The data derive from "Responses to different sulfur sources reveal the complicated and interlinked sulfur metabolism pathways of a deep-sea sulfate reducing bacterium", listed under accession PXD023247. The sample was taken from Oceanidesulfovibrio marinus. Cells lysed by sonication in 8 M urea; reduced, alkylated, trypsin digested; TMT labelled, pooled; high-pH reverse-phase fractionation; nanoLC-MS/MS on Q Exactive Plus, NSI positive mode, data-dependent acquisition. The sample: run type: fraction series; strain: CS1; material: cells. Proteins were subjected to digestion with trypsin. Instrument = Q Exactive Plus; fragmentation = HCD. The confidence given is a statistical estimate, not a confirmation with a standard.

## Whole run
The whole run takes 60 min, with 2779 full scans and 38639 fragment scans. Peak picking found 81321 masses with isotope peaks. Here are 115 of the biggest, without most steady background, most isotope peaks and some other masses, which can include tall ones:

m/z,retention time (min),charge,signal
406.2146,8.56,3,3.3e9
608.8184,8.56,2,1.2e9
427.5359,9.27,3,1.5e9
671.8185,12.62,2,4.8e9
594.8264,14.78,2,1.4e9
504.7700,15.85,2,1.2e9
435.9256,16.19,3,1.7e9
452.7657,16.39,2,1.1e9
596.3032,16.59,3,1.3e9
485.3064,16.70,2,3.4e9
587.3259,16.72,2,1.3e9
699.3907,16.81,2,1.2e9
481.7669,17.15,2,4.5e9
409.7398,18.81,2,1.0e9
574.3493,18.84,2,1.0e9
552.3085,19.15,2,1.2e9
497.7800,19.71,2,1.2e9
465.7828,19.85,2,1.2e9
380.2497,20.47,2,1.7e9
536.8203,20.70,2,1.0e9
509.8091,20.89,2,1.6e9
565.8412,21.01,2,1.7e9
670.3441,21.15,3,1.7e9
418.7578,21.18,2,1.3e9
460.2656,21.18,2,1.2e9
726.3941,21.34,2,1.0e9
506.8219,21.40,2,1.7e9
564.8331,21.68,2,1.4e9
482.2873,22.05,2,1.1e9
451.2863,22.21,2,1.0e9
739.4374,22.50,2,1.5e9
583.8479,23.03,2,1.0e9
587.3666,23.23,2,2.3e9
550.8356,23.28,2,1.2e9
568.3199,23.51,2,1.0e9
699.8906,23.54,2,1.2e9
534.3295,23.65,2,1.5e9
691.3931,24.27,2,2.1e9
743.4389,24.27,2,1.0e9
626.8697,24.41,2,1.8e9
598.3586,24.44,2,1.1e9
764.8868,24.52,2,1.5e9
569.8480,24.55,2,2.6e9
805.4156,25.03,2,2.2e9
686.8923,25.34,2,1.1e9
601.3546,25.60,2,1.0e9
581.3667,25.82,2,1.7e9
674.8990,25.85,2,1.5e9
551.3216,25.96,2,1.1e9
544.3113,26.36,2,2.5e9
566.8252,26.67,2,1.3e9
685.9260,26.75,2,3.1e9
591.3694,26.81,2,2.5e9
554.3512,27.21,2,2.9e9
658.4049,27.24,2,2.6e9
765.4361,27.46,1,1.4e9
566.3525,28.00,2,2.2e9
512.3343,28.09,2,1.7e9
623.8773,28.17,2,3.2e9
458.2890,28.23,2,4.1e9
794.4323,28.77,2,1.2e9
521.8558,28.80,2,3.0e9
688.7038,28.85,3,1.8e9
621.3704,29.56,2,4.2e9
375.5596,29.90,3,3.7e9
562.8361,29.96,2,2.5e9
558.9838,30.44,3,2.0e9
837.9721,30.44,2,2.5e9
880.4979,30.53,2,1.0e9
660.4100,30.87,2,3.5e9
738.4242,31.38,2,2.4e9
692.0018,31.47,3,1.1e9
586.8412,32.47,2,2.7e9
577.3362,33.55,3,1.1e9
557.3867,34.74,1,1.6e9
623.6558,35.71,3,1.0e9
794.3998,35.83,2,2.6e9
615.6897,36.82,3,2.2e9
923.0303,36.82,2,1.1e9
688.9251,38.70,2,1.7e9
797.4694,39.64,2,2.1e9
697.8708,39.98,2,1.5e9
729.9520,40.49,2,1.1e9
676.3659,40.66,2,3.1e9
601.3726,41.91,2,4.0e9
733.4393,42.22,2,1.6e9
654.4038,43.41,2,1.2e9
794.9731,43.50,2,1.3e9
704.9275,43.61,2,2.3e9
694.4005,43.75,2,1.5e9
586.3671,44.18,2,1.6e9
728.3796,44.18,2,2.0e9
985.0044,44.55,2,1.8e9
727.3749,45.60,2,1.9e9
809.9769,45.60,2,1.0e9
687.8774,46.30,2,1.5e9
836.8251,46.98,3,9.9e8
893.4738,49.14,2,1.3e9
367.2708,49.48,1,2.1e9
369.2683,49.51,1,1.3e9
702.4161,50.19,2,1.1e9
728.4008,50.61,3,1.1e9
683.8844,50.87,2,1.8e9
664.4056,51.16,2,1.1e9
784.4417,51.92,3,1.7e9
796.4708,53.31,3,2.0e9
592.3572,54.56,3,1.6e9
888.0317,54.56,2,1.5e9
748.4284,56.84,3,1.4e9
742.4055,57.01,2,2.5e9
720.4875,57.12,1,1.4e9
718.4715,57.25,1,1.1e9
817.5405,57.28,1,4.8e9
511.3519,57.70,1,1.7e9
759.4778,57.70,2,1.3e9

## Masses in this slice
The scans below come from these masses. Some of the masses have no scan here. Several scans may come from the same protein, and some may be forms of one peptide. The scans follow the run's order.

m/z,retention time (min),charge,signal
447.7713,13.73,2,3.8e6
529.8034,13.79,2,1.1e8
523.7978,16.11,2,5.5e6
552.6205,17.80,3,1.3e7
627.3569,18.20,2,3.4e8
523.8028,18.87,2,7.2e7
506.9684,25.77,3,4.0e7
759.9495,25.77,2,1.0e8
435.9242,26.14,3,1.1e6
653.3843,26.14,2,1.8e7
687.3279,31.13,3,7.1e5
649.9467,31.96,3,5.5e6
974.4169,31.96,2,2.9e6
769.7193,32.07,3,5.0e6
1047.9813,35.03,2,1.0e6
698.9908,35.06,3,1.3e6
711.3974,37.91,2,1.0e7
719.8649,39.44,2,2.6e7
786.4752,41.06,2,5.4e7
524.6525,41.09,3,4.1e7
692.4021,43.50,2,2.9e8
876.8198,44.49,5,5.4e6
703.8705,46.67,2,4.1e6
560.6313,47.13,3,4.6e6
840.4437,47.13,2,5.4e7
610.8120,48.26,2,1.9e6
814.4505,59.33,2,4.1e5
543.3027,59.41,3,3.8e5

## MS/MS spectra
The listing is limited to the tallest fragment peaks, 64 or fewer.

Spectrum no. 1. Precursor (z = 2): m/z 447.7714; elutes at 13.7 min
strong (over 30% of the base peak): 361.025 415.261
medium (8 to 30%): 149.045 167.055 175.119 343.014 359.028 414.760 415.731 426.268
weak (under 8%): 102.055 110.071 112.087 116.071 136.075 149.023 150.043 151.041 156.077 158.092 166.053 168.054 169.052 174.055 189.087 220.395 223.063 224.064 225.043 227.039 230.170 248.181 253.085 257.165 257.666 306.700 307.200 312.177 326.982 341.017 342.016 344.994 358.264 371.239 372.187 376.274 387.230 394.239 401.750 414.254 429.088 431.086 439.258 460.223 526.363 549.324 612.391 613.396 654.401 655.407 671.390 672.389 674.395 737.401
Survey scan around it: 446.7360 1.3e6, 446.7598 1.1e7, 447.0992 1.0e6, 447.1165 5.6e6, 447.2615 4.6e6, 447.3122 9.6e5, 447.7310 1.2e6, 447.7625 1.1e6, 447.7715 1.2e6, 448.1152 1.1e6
Proposed sequence: unknown

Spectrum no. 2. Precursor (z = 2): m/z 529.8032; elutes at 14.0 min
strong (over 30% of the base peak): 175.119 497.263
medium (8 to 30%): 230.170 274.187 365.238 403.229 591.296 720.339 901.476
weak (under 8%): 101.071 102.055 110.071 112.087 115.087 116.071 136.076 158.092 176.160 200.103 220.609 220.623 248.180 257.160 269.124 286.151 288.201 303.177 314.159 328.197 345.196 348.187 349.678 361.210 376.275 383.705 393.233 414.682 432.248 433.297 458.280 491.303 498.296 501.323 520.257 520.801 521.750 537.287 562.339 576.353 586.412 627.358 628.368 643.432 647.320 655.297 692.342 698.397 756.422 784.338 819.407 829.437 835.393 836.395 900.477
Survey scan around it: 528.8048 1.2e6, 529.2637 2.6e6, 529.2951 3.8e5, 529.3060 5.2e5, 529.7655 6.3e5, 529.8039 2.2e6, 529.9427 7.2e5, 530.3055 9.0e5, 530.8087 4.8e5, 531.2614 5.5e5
Proposed sequence: (tmt)-MAPVQQR [95%]
Source protein: Mucoidy inhibitor MuiA family protein (E8L03_19320, A0ABX6NLD2)
Peak annotations:
  101.07 imm Q
  112.09 imm R-17
  158.09 y1-17
  175.12 y1
  230.17 intact tag
  286.15 y2-17
  303.18 y2
  361.21 b1
  432.25 b2
  520.80 p-18^2
  627.36 y5
  628.37 b4
  698.40 y6
  756.42 b5

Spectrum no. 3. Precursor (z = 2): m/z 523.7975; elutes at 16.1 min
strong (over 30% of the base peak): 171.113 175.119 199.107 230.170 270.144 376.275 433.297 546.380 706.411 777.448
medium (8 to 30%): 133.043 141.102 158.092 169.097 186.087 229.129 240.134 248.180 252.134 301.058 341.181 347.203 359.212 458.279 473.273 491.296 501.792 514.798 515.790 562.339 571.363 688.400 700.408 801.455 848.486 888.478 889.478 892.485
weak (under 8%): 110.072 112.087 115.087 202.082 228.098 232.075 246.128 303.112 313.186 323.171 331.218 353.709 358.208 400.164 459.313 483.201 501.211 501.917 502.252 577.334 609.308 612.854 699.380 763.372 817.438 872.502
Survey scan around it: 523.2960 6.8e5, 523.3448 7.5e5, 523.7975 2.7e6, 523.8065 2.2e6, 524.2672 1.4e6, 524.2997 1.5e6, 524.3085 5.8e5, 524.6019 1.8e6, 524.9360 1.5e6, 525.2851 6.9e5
Proposed sequence: TPAAC(cam)LGK(tmt) [99%]
Source protein: Dissimilatory-type sulfite reductase subunit alpha (dsrA, A0A6P1ZMT0)
Peak annotations:
  133.04 imm C(cam)
  141.10 internal-PA-28
  169.10 internal-PA
  171.11 a2
  199.11 b2
  230.17 intact tag
  232.08 internal-AC(cam)
  240.13 internal-PAA
  252.13 b3-18
  270.14 b3
  303.11 internal-AAC(cam)
  313.19 a4
  323.17 b4-18
  341.18 b4
  353.71 y4^2
  376.28 y1
  400.16 internal-PAAC(cam)
  433.30 y2
  473.27 y7^2
  483.20 b5-18
  501.21 b5
  546.38 y3
  688.40 y4-18
  706.41 y4
  777.45 y5
  848.49 y6

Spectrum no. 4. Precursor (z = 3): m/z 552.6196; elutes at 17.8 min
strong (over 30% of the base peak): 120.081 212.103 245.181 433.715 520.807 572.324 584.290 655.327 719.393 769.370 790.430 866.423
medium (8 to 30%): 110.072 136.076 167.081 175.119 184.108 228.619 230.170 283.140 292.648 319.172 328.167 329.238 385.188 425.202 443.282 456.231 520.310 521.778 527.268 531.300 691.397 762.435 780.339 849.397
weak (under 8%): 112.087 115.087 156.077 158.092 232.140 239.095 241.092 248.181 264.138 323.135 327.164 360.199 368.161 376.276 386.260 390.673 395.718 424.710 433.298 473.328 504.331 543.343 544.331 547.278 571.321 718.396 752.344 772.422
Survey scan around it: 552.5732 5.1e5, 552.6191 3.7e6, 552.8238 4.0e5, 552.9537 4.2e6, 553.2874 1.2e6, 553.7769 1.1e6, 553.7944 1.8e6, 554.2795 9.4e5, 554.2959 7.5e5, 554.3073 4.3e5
Proposed sequence: (tmt)-VGGEFAPNAGAHSGR [99%]
Source protein: Dissimilatory-type sulfite reductase subunit alpha (dsrA, A0A6P1ZMT0)
Peak annotations:
  110.07 imm H
  112.09 imm R-17
  120.08 imm F
  158.09 y1-17
  175.12 y1
  184.11 internal-PN-28
  212.10 internal-PN
  228.62 y4^2
  230.17 intact tag
  232.14 y2
  264.14 y5^2
  283.14 internal-APN
  292.65 y6^2
  319.17 y3
  328.17 y7^2
  329.24 b1
  385.19 y8^2
  386.26 b2
  424.71 y9-18^2
  425.20 y9-17^2
  433.72 y9^2
  443.28 b3
  456.23 y4
  527.27 y5
  544.33 a4
  572.32 b4
  584.29 y6
  655.33 y7
  691.40 a5
  719.39 b5
  752.34 y8-17
  762.44 a6
  769.37 y8
  772.42 b6-18
  790.43 b6
  849.40 y9-17
  866.42 y9

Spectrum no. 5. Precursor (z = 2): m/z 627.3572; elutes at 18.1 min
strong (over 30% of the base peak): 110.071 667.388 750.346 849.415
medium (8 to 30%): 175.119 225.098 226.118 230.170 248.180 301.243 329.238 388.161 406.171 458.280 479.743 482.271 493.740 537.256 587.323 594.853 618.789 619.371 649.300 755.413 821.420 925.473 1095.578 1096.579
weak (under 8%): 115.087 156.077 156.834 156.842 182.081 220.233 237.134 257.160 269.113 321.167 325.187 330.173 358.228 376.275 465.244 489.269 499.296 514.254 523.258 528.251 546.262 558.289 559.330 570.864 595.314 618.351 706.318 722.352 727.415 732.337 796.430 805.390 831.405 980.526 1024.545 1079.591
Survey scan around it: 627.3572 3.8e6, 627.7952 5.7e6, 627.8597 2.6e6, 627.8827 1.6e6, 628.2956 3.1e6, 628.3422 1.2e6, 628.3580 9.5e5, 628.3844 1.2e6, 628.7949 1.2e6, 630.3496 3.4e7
Proposed sequence: (tmt)-VEEPAPQVR [99%]
Source protein: Mucoidy inhibitor MuiA family protein (E8L03_19320, A0ABX6NLD2)
Peak annotations:
  175.12 y1
  230.17 intact tag
  257.16 y2-17
  301.24 a1
  325.19 internal-PQV
  329.24 b1
  458.28 b2
  482.27 y4-17
  499.30 y4
  559.33 a3
  587.32 b3
  618.35 p-18^2
  667.39 y6
  727.42 a5
  755.41 b5
  796.43 y7
  925.47 y8
  980.53 b7
  1079.59 b8

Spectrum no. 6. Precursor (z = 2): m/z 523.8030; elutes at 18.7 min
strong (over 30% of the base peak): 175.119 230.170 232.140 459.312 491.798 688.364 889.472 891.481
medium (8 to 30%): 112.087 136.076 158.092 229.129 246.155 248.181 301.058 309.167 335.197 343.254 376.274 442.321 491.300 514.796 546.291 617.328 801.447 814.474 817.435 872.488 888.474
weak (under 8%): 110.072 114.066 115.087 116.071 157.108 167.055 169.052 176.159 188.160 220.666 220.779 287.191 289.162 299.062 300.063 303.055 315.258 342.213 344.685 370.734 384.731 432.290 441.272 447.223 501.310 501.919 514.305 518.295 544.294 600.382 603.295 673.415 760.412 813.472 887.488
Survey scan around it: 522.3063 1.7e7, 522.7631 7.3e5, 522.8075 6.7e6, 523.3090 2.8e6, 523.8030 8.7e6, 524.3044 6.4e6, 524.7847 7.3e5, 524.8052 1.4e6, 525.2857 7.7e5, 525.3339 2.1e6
Proposed sequence: (tmt)-GC(cam)VAAIAR [99%]
Source protein: Dissimilatory-type sulfite reductase subunit alpha (dsrA, A0A6P1ZMT0)
Peak annotations:
  112.09 imm R-17
  157.11 y1-18
  158.09 y1-17
  175.12 y1
  229.13 y2-17
  230.17 intact tag
  246.16 y2
  287.19 b1
  342.21 y3-17
  447.22 b2
  501.31 y5
  514.80 p-18^2
  518.30 a3
  546.29 b3
  600.38 y6
  617.33 b4
  688.36 b5
  760.41 y7
  801.45 b6
  872.49 b7

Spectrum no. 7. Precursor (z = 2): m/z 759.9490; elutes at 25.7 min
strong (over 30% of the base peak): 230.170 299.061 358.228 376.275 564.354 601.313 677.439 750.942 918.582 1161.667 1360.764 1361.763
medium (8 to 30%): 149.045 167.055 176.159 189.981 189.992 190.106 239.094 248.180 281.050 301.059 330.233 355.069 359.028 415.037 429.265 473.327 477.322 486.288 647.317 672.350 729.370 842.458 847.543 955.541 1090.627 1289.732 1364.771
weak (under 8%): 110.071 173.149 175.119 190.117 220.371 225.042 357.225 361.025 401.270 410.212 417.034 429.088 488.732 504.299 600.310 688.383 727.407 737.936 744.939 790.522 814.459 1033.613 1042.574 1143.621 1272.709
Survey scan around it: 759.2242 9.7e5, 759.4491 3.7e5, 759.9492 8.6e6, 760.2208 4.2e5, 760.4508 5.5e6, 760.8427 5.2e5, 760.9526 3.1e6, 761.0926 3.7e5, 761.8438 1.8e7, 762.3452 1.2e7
Proposed sequence: (tmt)-QAGDAGIISTK(tmt) [99%]
Source protein: Mucoidy inhibitor MuiA family protein (E8L03_19320, A0ABX6NLD2)
Peak annotations:
  230.17 intact tag
  330.23 a1
  358.23 b1
  376.28 y1
  401.27 a2
  429.27 b2
  477.32 y2
  486.29 b3
  564.35 y3
  601.31 b4
  672.35 b5
  677.44 y4
  729.37 b6
  750.94 p-18^2
  790.52 y5
  814.46 a7
  842.46 b7
  847.54 y6
  918.58 y7
  955.54 b8
  1033.61 y8
  1042.57 b9
  1090.63 y9
  1143.62 b10
  1161.67 y10

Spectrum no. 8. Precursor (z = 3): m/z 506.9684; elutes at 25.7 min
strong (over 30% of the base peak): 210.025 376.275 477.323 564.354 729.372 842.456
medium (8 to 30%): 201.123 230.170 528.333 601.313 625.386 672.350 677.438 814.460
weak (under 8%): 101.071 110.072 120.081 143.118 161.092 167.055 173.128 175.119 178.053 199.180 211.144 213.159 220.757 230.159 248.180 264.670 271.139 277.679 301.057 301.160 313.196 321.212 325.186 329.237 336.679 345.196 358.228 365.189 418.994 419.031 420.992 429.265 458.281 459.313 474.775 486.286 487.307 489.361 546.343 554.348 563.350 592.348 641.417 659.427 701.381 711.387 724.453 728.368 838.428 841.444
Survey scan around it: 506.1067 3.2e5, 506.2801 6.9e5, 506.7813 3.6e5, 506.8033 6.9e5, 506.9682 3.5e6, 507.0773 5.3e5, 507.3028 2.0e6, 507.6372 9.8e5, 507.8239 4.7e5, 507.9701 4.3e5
Same neutral mass as scan 7, in a different charge state and at about the same time. Shared peaks include scan 7's b4, b5, b6, b7, y1, y2, y3 and y4.
Proposed sequence: (tmt)-QAGDAGIISTK(tmt) [99%]
Source protein: Mucoidy inhibitor MuiA family protein (E8L03_19320, A0ABX6NLD2)
Peak annotations:
  101.07 imm Q
  173.13 internal-IS-28
  201.12 internal-IS
  230.16 y2-18^2
  230.17 intact tag
  358.23 b1
  376.28 y1
  429.27 b2
  459.31 y2-18
  477.32 y2
  486.29 b3
  546.34 y3-18
  564.35 y3
  601.31 b4
  659.43 y4-18
  672.35 b5
  677.44 y4
  701.38 a6
  729.37 b6
  814.46 a7
  842.46 b7

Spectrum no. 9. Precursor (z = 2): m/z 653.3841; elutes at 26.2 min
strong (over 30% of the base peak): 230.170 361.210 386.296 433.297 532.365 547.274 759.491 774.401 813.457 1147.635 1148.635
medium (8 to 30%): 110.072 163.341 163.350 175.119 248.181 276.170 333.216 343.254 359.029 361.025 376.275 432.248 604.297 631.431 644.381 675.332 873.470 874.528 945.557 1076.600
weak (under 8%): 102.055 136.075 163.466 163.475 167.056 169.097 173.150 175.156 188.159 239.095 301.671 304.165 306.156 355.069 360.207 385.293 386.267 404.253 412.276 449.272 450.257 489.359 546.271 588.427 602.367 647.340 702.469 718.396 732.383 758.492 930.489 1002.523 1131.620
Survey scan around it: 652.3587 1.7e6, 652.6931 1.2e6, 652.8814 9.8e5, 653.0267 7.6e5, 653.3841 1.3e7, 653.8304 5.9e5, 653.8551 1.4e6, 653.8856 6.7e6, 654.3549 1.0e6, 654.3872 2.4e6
Proposed sequence: (tmt)-MADGAVVGK(tmt) [99%]
Source protein: Mucoidy inhibitor MuiA family protein (E8L03_19320, A0ABX6NLD2)
Peak annotations:
  230.17 intact tag
  333.22 a1
  361.21 b1
  376.28 y1
  404.25 a2
  432.25 b2
  433.30 y2
  532.37 y3
  547.27 b3
  604.30 b4
  631.43 y4
  644.38 p-18^2
  647.34 a5
  675.33 b5
  702.47 y5
  759.49 y6
  774.40 b6
  873.47 b7
  930.49 b8
  945.56 y8

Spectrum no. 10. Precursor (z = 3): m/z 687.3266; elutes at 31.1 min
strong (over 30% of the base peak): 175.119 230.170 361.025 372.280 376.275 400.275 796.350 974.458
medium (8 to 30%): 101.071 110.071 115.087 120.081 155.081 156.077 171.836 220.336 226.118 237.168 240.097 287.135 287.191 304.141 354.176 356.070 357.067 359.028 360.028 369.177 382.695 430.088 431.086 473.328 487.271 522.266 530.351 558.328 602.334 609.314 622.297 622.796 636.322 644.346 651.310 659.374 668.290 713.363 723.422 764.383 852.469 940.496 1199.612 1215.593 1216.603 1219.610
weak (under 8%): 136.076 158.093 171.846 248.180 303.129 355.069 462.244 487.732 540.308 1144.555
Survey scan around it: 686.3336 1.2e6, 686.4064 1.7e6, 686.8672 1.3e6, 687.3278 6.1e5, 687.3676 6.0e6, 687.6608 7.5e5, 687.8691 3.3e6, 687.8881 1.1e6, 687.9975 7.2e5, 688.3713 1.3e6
Proposed sequence: (tmt)-YC(cam)DQPQQFPGVAHFH [30%]
Source protein: Dissimilatory-type sulfite reductase subunit alpha (dsrA, A0A6P1ZMT0), if the peptide is right
Peak annotations:
  101.07 imm Q
  110.07 imm H
  120.08 imm F
  136.08 imm Y
  156.08 y1
  230.17 intact tag
  382.70 y7^2
  668.29 b3
  764.38 y7
  796.35 b4

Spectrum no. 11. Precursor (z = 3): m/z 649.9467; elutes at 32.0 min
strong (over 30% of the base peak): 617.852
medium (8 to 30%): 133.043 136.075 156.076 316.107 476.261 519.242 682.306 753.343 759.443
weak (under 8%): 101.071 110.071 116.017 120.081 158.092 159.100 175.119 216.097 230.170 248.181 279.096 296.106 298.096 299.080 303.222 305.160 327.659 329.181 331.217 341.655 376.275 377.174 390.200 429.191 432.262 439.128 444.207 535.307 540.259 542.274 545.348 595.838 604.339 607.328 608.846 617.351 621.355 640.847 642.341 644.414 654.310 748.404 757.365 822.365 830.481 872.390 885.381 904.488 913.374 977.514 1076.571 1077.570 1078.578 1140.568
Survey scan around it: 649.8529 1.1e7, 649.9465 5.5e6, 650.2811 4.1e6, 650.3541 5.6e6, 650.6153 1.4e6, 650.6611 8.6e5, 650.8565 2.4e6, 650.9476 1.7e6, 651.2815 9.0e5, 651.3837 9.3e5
Proposed sequence: (tmt)-C(cam)EYAC(cam)YDSQLLC(cam)H [99%]
Source protein: Dissimilatory-type sulfite reductase subunit alpha (dsrA, A0A6P1ZMT0)
Peak annotations:
  101.07 imm Q
  110.07 imm H
  133.04 imm C(cam)
  136.08 imm Y
  156.08 y1
  230.17 intact tag
  298.10 y2-18
  316.11 y2
  329.18 internal-SQL
  390.20 b1
  429.19 y3
  439.13 internal-C(cam)YD
  444.21 internal-DSQL
  519.24 b2
  542.27 y4
  654.31 a3
  682.31 b3
  753.34 b4
  757.37 y6
  872.39 y7
  885.38 a5
  913.37 b5

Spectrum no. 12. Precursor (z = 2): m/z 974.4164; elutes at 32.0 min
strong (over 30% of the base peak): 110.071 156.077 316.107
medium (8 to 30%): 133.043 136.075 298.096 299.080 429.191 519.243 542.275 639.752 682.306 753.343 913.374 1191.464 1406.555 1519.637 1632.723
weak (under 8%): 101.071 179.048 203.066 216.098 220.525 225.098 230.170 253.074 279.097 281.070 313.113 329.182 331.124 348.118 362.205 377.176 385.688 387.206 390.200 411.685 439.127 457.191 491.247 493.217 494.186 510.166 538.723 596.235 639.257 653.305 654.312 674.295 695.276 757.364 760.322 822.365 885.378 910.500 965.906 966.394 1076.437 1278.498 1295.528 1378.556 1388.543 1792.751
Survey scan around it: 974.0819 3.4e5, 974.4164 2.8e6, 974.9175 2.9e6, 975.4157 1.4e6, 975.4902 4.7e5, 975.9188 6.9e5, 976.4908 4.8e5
Same neutral mass as scan 11, at another charge and at about the same time. The peaks in common include scan 11's b3, b4, b5, y1, y2, y3, y4 and y6.
Proposed sequence: (tmt)-C(cam)EYAC(cam)YDSQLLC(cam)H [99%]
Source protein: Dissimilatory-type sulfite reductase subunit alpha (dsrA, A0A6P1ZMT0)
Peak annotations:
  101.07 imm Q
  110.07 imm H
  133.04 imm C(cam)
  136.08 imm Y
  156.08 y1
  203.07 internal-DS
  216.10 internal-SQ
  230.17 intact tag
  279.10 internal-YD
  298.10 y2-18
  313.11 internal-DSQ-18
  316.11 y2
  329.18 internal-SQL
  331.12 internal-DSQ
  362.21 a1
  387.21 internal-LLC(cam)
  390.20 b1
  429.19 y3
  439.13 internal-C(cam)YD
  491.25 a2
  494.19 internal-YDSQ
  510.17 internal-AC(cam)YD
  519.24 b2
  542.28 y4
  653.31 y5-17
  654.31 a3
  682.31 b3
  753.34 b4
  757.36 y6
  885.38 a5
  913.37 b5
  965.91 p-17^2
  1076.44 b6
  1191.46 b7
  1278.50 b8
  1378.56 a9
  1388.54 b9-18
  1406.56 b9
  1519.64 b10
  1632.72 b11
  1792.75 b12

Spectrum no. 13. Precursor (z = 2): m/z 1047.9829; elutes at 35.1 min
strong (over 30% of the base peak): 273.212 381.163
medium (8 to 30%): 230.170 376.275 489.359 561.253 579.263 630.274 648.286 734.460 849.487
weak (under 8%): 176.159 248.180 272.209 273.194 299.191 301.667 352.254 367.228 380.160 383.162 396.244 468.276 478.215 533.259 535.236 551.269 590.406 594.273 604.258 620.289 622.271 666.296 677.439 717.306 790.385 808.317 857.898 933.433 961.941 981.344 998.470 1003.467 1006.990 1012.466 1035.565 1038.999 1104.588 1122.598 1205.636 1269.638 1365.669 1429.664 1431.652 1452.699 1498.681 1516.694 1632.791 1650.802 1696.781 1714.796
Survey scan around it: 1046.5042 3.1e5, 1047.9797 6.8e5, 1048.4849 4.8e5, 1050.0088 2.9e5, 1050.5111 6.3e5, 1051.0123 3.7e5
Proposed sequence: (tmt)-C(triox)PTSC(cam)M(ox)SWDGSTLK(tmt) [90%]
Source protein: Dissimilatory-type sulfite reductase subunit alpha (dsrA, A0A6P1ZMT0)
Peak annotations:
  230.17 intact tag
  376.28 y1
  381.16 b1
  478.22 b2
  489.36 y2
  551.27 a3
  561.25 b3-18
  579.26 b3
  590.41 y3
  648.29 b4-18
  666.30 b4
  677.44 y4
  734.46 y5
  808.32 b5-18
  849.49 y6
  857.90 y13^2
  1035.57 y7
  1104.59 y8-18
  1122.60 y8
  1205.64 y9-64
  1269.64 y9
  1365.67 y10-64
  1429.66 y10
  1452.70 y11-64
  1498.68 y11-18
  1516.69 y11
  1650.80 y13-64
  1696.78 y13-18
  1714.80 y13

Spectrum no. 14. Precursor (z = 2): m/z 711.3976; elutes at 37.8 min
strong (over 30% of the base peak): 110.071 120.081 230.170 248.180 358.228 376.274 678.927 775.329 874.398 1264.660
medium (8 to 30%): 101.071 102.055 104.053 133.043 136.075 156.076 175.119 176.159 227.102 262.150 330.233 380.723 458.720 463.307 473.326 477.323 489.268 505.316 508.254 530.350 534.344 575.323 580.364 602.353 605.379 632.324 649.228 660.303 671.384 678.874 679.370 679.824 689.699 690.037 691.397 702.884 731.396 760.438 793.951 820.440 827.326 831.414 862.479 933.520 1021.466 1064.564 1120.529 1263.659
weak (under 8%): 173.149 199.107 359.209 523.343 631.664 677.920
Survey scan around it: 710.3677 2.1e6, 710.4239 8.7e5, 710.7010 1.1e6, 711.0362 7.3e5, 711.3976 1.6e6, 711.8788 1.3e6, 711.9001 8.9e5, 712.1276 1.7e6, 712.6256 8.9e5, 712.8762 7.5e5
Proposed sequence: (tmt)-QMLEWEK(tmt) [99%]
Source protein: Mucoidy inhibitor MuiA family protein (E8L03_19320, A0ABX6NLD2)
Peak annotations:
  101.07 imm Q
  102.06 imm E
  104.05 imm M
  230.17 intact tag
  330.23 a1
  358.23 b1
  376.27 y1
  489.27 b2
  505.32 y2
  602.35 b3
  691.40 y3
  702.88 p-17^2
  731.40 b4
  820.44 y4
  933.52 y5
  1064.56 y6

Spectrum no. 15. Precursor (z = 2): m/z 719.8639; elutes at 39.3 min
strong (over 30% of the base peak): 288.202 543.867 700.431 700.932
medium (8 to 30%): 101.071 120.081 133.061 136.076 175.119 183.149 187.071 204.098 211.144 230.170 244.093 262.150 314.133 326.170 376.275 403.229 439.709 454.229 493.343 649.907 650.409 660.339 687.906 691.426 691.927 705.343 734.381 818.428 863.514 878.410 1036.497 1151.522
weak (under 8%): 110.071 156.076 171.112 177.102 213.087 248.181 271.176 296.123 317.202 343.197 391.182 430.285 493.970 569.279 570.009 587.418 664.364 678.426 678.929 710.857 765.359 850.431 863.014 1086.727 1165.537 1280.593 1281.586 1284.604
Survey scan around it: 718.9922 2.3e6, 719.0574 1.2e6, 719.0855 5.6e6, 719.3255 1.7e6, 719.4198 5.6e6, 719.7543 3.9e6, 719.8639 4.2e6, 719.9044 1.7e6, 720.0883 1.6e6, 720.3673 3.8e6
Proposed sequence: (tmt)-SIC(cam)DLW(diox)DLR [90%]
Source protein: Dissimilatory-type sulfite reductase subunit alpha (dsrA, A0A6P1ZMT0)
Peak annotations:
  175.12 y1
  230.17 intact tag
  271.18 y2-17
  288.20 y2
  317.20 b1
  403.23 y3
  430.29 b2
  705.34 b4
  710.86 p-18^2
  734.38 y5
  818.43 b5
  1036.50 b6
  1151.52 b7

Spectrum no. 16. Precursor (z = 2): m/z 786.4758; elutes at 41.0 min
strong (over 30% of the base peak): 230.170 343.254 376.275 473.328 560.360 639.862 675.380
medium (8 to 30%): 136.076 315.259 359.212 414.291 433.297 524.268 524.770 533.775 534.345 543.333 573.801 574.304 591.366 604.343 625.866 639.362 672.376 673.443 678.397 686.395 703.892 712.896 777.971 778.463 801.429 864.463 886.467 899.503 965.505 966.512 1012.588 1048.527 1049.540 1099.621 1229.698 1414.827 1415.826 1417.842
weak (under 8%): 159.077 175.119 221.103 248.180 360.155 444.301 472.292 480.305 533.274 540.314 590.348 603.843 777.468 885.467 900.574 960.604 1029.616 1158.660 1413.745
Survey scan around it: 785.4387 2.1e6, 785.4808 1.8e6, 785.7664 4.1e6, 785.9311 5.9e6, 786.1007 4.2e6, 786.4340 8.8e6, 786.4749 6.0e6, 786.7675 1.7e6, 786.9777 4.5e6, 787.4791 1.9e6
Proposed sequence: (tmt)-IAEELNLSPK(tmt) [99%]
Source protein: DNA-binding response regulator (DQK91_12820, A0A6P1ZFU8)
Peak annotations:
  230.17 intact tag
  315.26 a1
  343.25 b1
  376.28 y1
  414.29 b2
  473.33 y2
  543.33 b3
  560.36 y3
  672.38 b4
  673.44 y4
  777.47 p-18^2
  899.50 b6
  900.57 y6
  1012.59 b7
  1029.62 y7
  1099.62 b8
  1158.66 y8
  1229.70 y9
Probable co-eluting peptide: (tmt)-AVAQSDYTVLITGESGTGK(tmt)/3 at m/z 785.77, with y2 433.30, y3 534.35, y4 591.37, y5 678.40, b6 801.43, y7 864.46, y8 965.51

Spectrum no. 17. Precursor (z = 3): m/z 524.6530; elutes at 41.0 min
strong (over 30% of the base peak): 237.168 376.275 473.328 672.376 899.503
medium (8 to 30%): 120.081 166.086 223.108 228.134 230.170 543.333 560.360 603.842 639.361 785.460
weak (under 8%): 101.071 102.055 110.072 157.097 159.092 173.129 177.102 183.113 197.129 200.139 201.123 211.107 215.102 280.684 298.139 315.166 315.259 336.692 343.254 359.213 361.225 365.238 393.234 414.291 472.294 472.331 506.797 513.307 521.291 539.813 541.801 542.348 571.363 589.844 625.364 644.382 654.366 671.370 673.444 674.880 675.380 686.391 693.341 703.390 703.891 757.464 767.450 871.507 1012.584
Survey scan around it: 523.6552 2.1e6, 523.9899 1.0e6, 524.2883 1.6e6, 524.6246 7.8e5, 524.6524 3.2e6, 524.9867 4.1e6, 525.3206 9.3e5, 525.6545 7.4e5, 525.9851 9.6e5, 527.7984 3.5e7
Same neutral mass as scan 16, in a different charge state and at about the same time. Recurring here: that scan's b3, b4, b6, b7, y1, y2, y3 and y4.
Proposed sequence: (tmt)-IAEELNLSPK(tmt) [99%]
Source protein: DNA-binding response regulator (DQK91_12820, A0A6P1ZFU8)
Peak annotations:
  102.06 imm E
  173.13 internal-LS-28
  183.11 internal-LS-18
  200.14 internal-LN-28
  201.12 internal-LS
  228.13 internal-LN
  230.17 intact tag
  237.17 y2^2
  280.68 y3^2
  315.17 internal-NLS
  315.26 a1
  343.25 b1
  376.28 y1
  414.29 b2
  473.33 y2
  506.80 y7-17^2
  542.35 y3-18
  543.33 b3
  560.36 y3
  644.38 a4
  654.37 b4-18
  672.38 b4
  673.44 y4
  757.46 a5
  767.45 b5-18
  785.46 b5
  871.51 a6
  899.50 b6
  1012.58 b7

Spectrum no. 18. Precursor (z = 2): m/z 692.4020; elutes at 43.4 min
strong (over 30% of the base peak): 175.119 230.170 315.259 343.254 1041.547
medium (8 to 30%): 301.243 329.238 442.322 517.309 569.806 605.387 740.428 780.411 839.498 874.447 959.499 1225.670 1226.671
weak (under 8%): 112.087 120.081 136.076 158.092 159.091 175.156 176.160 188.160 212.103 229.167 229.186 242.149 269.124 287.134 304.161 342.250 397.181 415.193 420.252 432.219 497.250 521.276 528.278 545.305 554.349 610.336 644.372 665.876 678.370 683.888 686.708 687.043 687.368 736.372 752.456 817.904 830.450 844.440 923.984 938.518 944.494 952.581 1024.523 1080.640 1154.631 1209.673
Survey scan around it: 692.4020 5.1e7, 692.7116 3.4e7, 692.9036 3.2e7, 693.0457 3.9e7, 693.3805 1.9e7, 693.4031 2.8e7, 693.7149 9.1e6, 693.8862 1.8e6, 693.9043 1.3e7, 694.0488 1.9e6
Proposed sequence: (tmt)-LPNWVIQER [99%]
Source protein: Mucoidy inhibitor MuiA family protein (E8L03_19320, A0ABX6NLD2)
Peak annotations:
  112.09 imm R-17
  158.09 y1-17
  159.09 imm W
  175.12 y1
  212.10 internal-PN
  230.17 intact tag
  242.15 internal-IQ
  287.13 y2-17
  304.16 y2
  315.26 a1
  343.25 b1
  415.19 y3-17
  432.22 y3
  497.25 internal-PNWV
  521.28 y8^2
  528.28 y4-17
  545.31 y4
  554.35 b3
  610.34 internal-PNWVI
  644.37 y5
  683.89 p-17^2
  740.43 b4
  830.45 y6
  839.50 b5
  944.49 y7
  952.58 b6
  1024.52 y8-17
  1041.55 y8
  1080.64 b7
  1209.67 b8

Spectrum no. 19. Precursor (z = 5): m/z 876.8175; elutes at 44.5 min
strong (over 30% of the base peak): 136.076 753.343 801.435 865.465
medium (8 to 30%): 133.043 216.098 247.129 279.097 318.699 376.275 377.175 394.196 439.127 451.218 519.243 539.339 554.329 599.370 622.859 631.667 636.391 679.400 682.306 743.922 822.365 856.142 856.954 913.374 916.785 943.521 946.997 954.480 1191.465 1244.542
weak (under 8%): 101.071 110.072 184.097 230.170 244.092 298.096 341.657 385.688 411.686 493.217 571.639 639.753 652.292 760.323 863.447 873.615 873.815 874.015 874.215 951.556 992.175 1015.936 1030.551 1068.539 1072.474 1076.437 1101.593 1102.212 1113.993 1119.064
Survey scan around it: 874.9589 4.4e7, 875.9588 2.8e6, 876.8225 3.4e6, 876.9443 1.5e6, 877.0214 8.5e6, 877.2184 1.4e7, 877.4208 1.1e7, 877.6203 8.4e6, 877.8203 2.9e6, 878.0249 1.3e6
Relative to scan 11, this peptide measures about 2432.23 Da heavier. The peaks in common include that scan's b2, b3, b4 and b5.
Proposed sequence: (tmt)-C(cam)EYAC(cam)YDSQLLC(cam)HTLTNEYQDELHRPAFPYK(tmt) [99%]
Source protein: Dissimilatory-type sulfite reductase subunit alpha (dsrA, A0A6P1ZMT0)
Peak annotations:
  101.07 imm Q
  110.07 imm H
  133.04 imm C(cam)
  136.08 imm Y
  216.10 internal-SQ
  230.17 intact tag
  244.09 internal-NE
  279.10 internal-YD
  298.10 internal-C(cam)H
  318.70 y3^2
  376.28 y1
  439.13 internal-C(cam)YD
  519.24 b2
  539.34 y2
  554.33 y7^2
  622.86 y8^2
  631.67 y13^3
  636.39 y3
  679.40 y9^2
  682.31 b3
  743.92 y10^2
  753.34 b4
  801.44 y11^2
  856.95 y12-17^2
  863.45 y19^3
  865.47 y12^2
  913.37 b5
  916.79 y20^3
  947.00 y13^2
  951.56 y6
  954.48 y21^3
  992.18 y22^3
  1015.94 b14^2
  1068.54 y15^2
  1072.47 b15^2
  1076.44 b6
  1102.21 y25^3
  1113.99 b16-18^2
  1119.06 y16^2
  1191.47 b7
  1244.54 b18^2

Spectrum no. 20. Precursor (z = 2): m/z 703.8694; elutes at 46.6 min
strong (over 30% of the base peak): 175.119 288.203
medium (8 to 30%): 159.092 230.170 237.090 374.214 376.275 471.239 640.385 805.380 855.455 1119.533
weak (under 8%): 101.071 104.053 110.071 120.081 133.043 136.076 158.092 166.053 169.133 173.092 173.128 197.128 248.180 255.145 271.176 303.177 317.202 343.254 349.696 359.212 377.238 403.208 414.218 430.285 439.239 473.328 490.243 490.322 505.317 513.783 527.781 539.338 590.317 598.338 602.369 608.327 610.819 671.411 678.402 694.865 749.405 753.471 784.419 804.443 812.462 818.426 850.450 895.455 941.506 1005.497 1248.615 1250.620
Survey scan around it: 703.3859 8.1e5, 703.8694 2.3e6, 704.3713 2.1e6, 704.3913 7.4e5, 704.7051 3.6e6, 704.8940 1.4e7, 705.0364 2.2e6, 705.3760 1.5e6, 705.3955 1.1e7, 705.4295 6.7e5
Compared with scan 15, this peptide measures about 31.99 Da lighter. Shared peaks include scan 15's b1, b2, b5, y1 and y2. Shifted by that mass: that scan's b7 to 1119.53.
Proposed sequence: (tmt)-SIC(cam)DLWDLR [99%]
Source protein: Dissimilatory-type sulfite reductase subunit alpha (dsrA, A0A6P1ZMT0)
Peak annotations:
  133.04 imm C(cam)
  158.09 y1-17
  159.09 imm W
  175.12 y1
  230.17 intact tag
  271.18 y2-17
  288.20 y2
  317.20 b1
  430.29 b2
  590.32 b3
  694.87 p-18^2
  818.43 b5
  1119.53 b7

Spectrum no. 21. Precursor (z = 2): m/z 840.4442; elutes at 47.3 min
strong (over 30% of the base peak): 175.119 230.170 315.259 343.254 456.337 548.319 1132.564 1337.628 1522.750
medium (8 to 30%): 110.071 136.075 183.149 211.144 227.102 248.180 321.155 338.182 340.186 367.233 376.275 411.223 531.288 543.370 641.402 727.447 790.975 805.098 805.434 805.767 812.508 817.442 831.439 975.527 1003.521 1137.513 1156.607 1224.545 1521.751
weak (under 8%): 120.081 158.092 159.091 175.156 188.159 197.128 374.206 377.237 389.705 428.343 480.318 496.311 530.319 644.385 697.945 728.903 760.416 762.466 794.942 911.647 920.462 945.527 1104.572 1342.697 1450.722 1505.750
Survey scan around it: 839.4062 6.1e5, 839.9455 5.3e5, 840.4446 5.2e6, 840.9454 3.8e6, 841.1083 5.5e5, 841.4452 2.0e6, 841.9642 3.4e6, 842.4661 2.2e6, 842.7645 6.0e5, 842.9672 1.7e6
Proposed sequence: (tmt)-ILSGC(cam)GWEPLYR [99%]
Source protein: Mucoidy inhibitor MuiA family protein (E8L03_19320, A0ABX6NLD2)
Peak annotations:
  136.08 imm Y
  158.09 y1-17
  159.09 imm W
  175.12 y1
  183.15 internal-PL-28
  211.14 internal-PL
  227.10 internal-EP
  230.17 intact tag
  315.26 a1
  321.16 y2-17
  338.18 y2
  340.19 internal-EPL
  343.25 b1
  374.21 internal-PLY
  428.34 a2
  456.34 b2
  531.29 y4-17
  543.37 b3
  548.32 y4
  760.42 b5
  817.44 b6
  831.44 p-18^2
  920.46 y7
  975.53 a7
  1003.52 b7
  1104.57 a8
  1132.56 b8
  1137.51 y9
  1224.55 y10
  1337.63 y11
  1342.70 b10

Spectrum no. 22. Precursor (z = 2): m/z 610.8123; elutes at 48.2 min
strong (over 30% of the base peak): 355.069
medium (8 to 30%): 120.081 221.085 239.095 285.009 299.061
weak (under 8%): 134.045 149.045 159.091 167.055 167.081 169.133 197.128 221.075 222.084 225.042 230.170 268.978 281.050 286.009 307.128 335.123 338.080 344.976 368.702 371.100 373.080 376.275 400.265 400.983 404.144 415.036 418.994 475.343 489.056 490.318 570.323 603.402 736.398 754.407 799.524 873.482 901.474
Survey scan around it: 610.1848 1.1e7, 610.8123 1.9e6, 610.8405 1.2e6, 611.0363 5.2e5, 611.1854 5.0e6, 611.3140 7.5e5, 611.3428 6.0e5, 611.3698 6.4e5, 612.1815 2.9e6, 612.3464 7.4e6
Proposed sequence: (tmt)-GPWPSFVSD [80%]
Source protein: Dissimilatory-type sulfite reductase subunit alpha (dsrA, A0A6P1ZMT0), if the peptide is right
Peak annotations:
  120.08 imm F
  134.05 y1
  159.09 imm W
  221.08 y2
  230.17 intact tag
  570.32 b3
  736.40 b5-18
  754.41 b5
  873.48 a6
  901.47 b6

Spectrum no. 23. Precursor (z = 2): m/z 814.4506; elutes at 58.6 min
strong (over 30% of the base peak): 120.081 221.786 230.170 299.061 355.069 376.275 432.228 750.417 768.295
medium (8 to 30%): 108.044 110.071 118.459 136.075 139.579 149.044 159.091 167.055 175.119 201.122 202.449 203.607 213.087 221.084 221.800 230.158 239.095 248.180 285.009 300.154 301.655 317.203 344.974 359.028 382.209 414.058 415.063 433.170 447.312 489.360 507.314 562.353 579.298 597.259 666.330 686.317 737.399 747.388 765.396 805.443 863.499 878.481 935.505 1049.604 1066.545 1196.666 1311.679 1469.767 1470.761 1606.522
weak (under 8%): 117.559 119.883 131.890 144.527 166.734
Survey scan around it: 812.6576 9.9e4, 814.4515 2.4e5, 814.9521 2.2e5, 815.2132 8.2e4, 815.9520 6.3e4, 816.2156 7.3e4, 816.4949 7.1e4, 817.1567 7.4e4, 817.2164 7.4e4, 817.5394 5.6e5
Proposed sequence: (tmt)-SDFSVIGMWK(tmt) [99%]
Source protein: Dissimilatory-type sulfite reductase subunit alpha (dsrA, A0A6P1ZMT0)
Peak annotations:
  120.08 imm F
  159.09 imm W
  230.17 intact tag
  317.20 b1
  376.28 y1
  432.23 b2
  562.35 y2
  579.30 b3
  666.33 b4
  737.40 a5
  747.39 b5-18
  750.42 y4
  765.40 b5
  805.44 p-18^2
  863.50 y5
  878.48 b6
  935.51 b7
  1049.60 y7
  1066.55 b8
  1196.67 y8
  1311.68 y9

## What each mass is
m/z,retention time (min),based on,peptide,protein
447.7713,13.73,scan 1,unknown,-
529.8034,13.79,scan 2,(tmt)-MAPVQQR,Mucoidy inhibitor MuiA family protein (A0ABX6NLD2)
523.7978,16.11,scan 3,TPAAC(cam)LGK(tmt),dsrA
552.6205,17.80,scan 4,(tmt)-VGGEFAPNAGAHSGR,dsrA
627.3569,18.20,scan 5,(tmt)-VEEPAPQVR,Mucoidy inhibitor MuiA family protein (A0ABX6NLD2)
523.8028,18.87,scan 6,(tmt)-GC(cam)VAAIAR,dsrA
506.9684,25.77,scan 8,(tmt)-QAGDAGIISTK(tmt),Mucoidy inhibitor MuiA family protein (A0ABX6NLD2)
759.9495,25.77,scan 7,(tmt)-QAGDAGIISTK(tmt),Mucoidy inhibitor MuiA family protein (A0ABX6NLD2)
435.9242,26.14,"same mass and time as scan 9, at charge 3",(tmt)-MADGAVVGK(tmt),Mucoidy inhibitor MuiA family protein (A0ABX6NLD2)
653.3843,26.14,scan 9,(tmt)-MADGAVVGK(tmt),Mucoidy inhibitor MuiA family protein (A0ABX6NLD2)
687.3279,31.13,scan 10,(tmt)-YC(cam)DQPQQFPGVAHFH (only a guess),"dsrA, if the peptide is right"
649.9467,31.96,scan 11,(tmt)-C(cam)EYAC(cam)YDSQLLC(cam)H,dsrA
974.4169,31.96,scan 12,(tmt)-C(cam)EYAC(cam)YDSQLLC(cam)H,dsrA
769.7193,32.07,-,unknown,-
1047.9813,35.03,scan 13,(tmt)-C(triox)PTSC(cam)M(ox)SWDGSTLK(tmt),dsrA
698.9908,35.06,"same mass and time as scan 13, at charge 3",(tmt)-C(triox)PTSC(cam)M(ox)SWDGSTLK(tmt),dsrA
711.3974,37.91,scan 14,(tmt)-QMLEWEK(tmt),Mucoidy inhibitor MuiA family protein (A0ABX6NLD2)
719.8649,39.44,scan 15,(tmt)-SIC(cam)DLW(diox)DLR,dsrA
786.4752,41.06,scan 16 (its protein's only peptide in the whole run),(tmt)-IAEELNLSPK(tmt),DNA-binding response regulator (A0A6P1ZFU8) (rests on one peptide)
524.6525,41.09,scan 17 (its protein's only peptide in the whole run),(tmt)-IAEELNLSPK(tmt),DNA-binding response regulator (A0A6P1ZFU8) (rests on one peptide)
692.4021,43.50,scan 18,(tmt)-LPNWVIQER,Mucoidy inhibitor MuiA family protein (A0ABX6NLD2)
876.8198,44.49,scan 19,(tmt)-C(cam)EYAC(cam)YDSQLLC(cam)HTLTNEYQDELHRPAFPYK(tmt),dsrA
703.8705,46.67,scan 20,(tmt)-SIC(cam)DLWDLR,dsrA
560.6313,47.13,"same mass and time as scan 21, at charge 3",(tmt)-ILSGC(cam)GWEPLYR,Mucoidy inhibitor MuiA family protein (A0ABX6NLD2)
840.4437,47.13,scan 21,(tmt)-ILSGC(cam)GWEPLYR,Mucoidy inhibitor MuiA family protein (A0ABX6NLD2)
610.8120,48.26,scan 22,(tmt)-GPWPSFVSD (uncertain),"dsrA, if the peptide is right"
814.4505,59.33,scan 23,(tmt)-SDFSVIGMWK(tmt),dsrA
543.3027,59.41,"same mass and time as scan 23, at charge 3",(tmt)-SDFSVIGMWK(tmt),dsrA

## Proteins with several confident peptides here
- Scans 2, 5, 7, 8, 9, 14, 18 and 21: 7 peptides of Mucoidy inhibitor MuiA family protein (E8L03_19320, A0ABX6NLD2). These scans cover residues 211-222, 269-277, 309-315, 382-390, 420-430, 453-461 and 481-487 of its 517 residues.
- Scans 3, 4, 6, 11, 12, 13, 15, 19, 20 and 23: 8 peptides of Dissimilatory-type sulfite reductase subunit alpha (dsrA, A0A6P1ZMT0). These scans cover residues 117-125, 173-180, 183-213, 224-241, 255-269 and 284-297 of its 437 residues. Scans 10 and 22 may belong here too.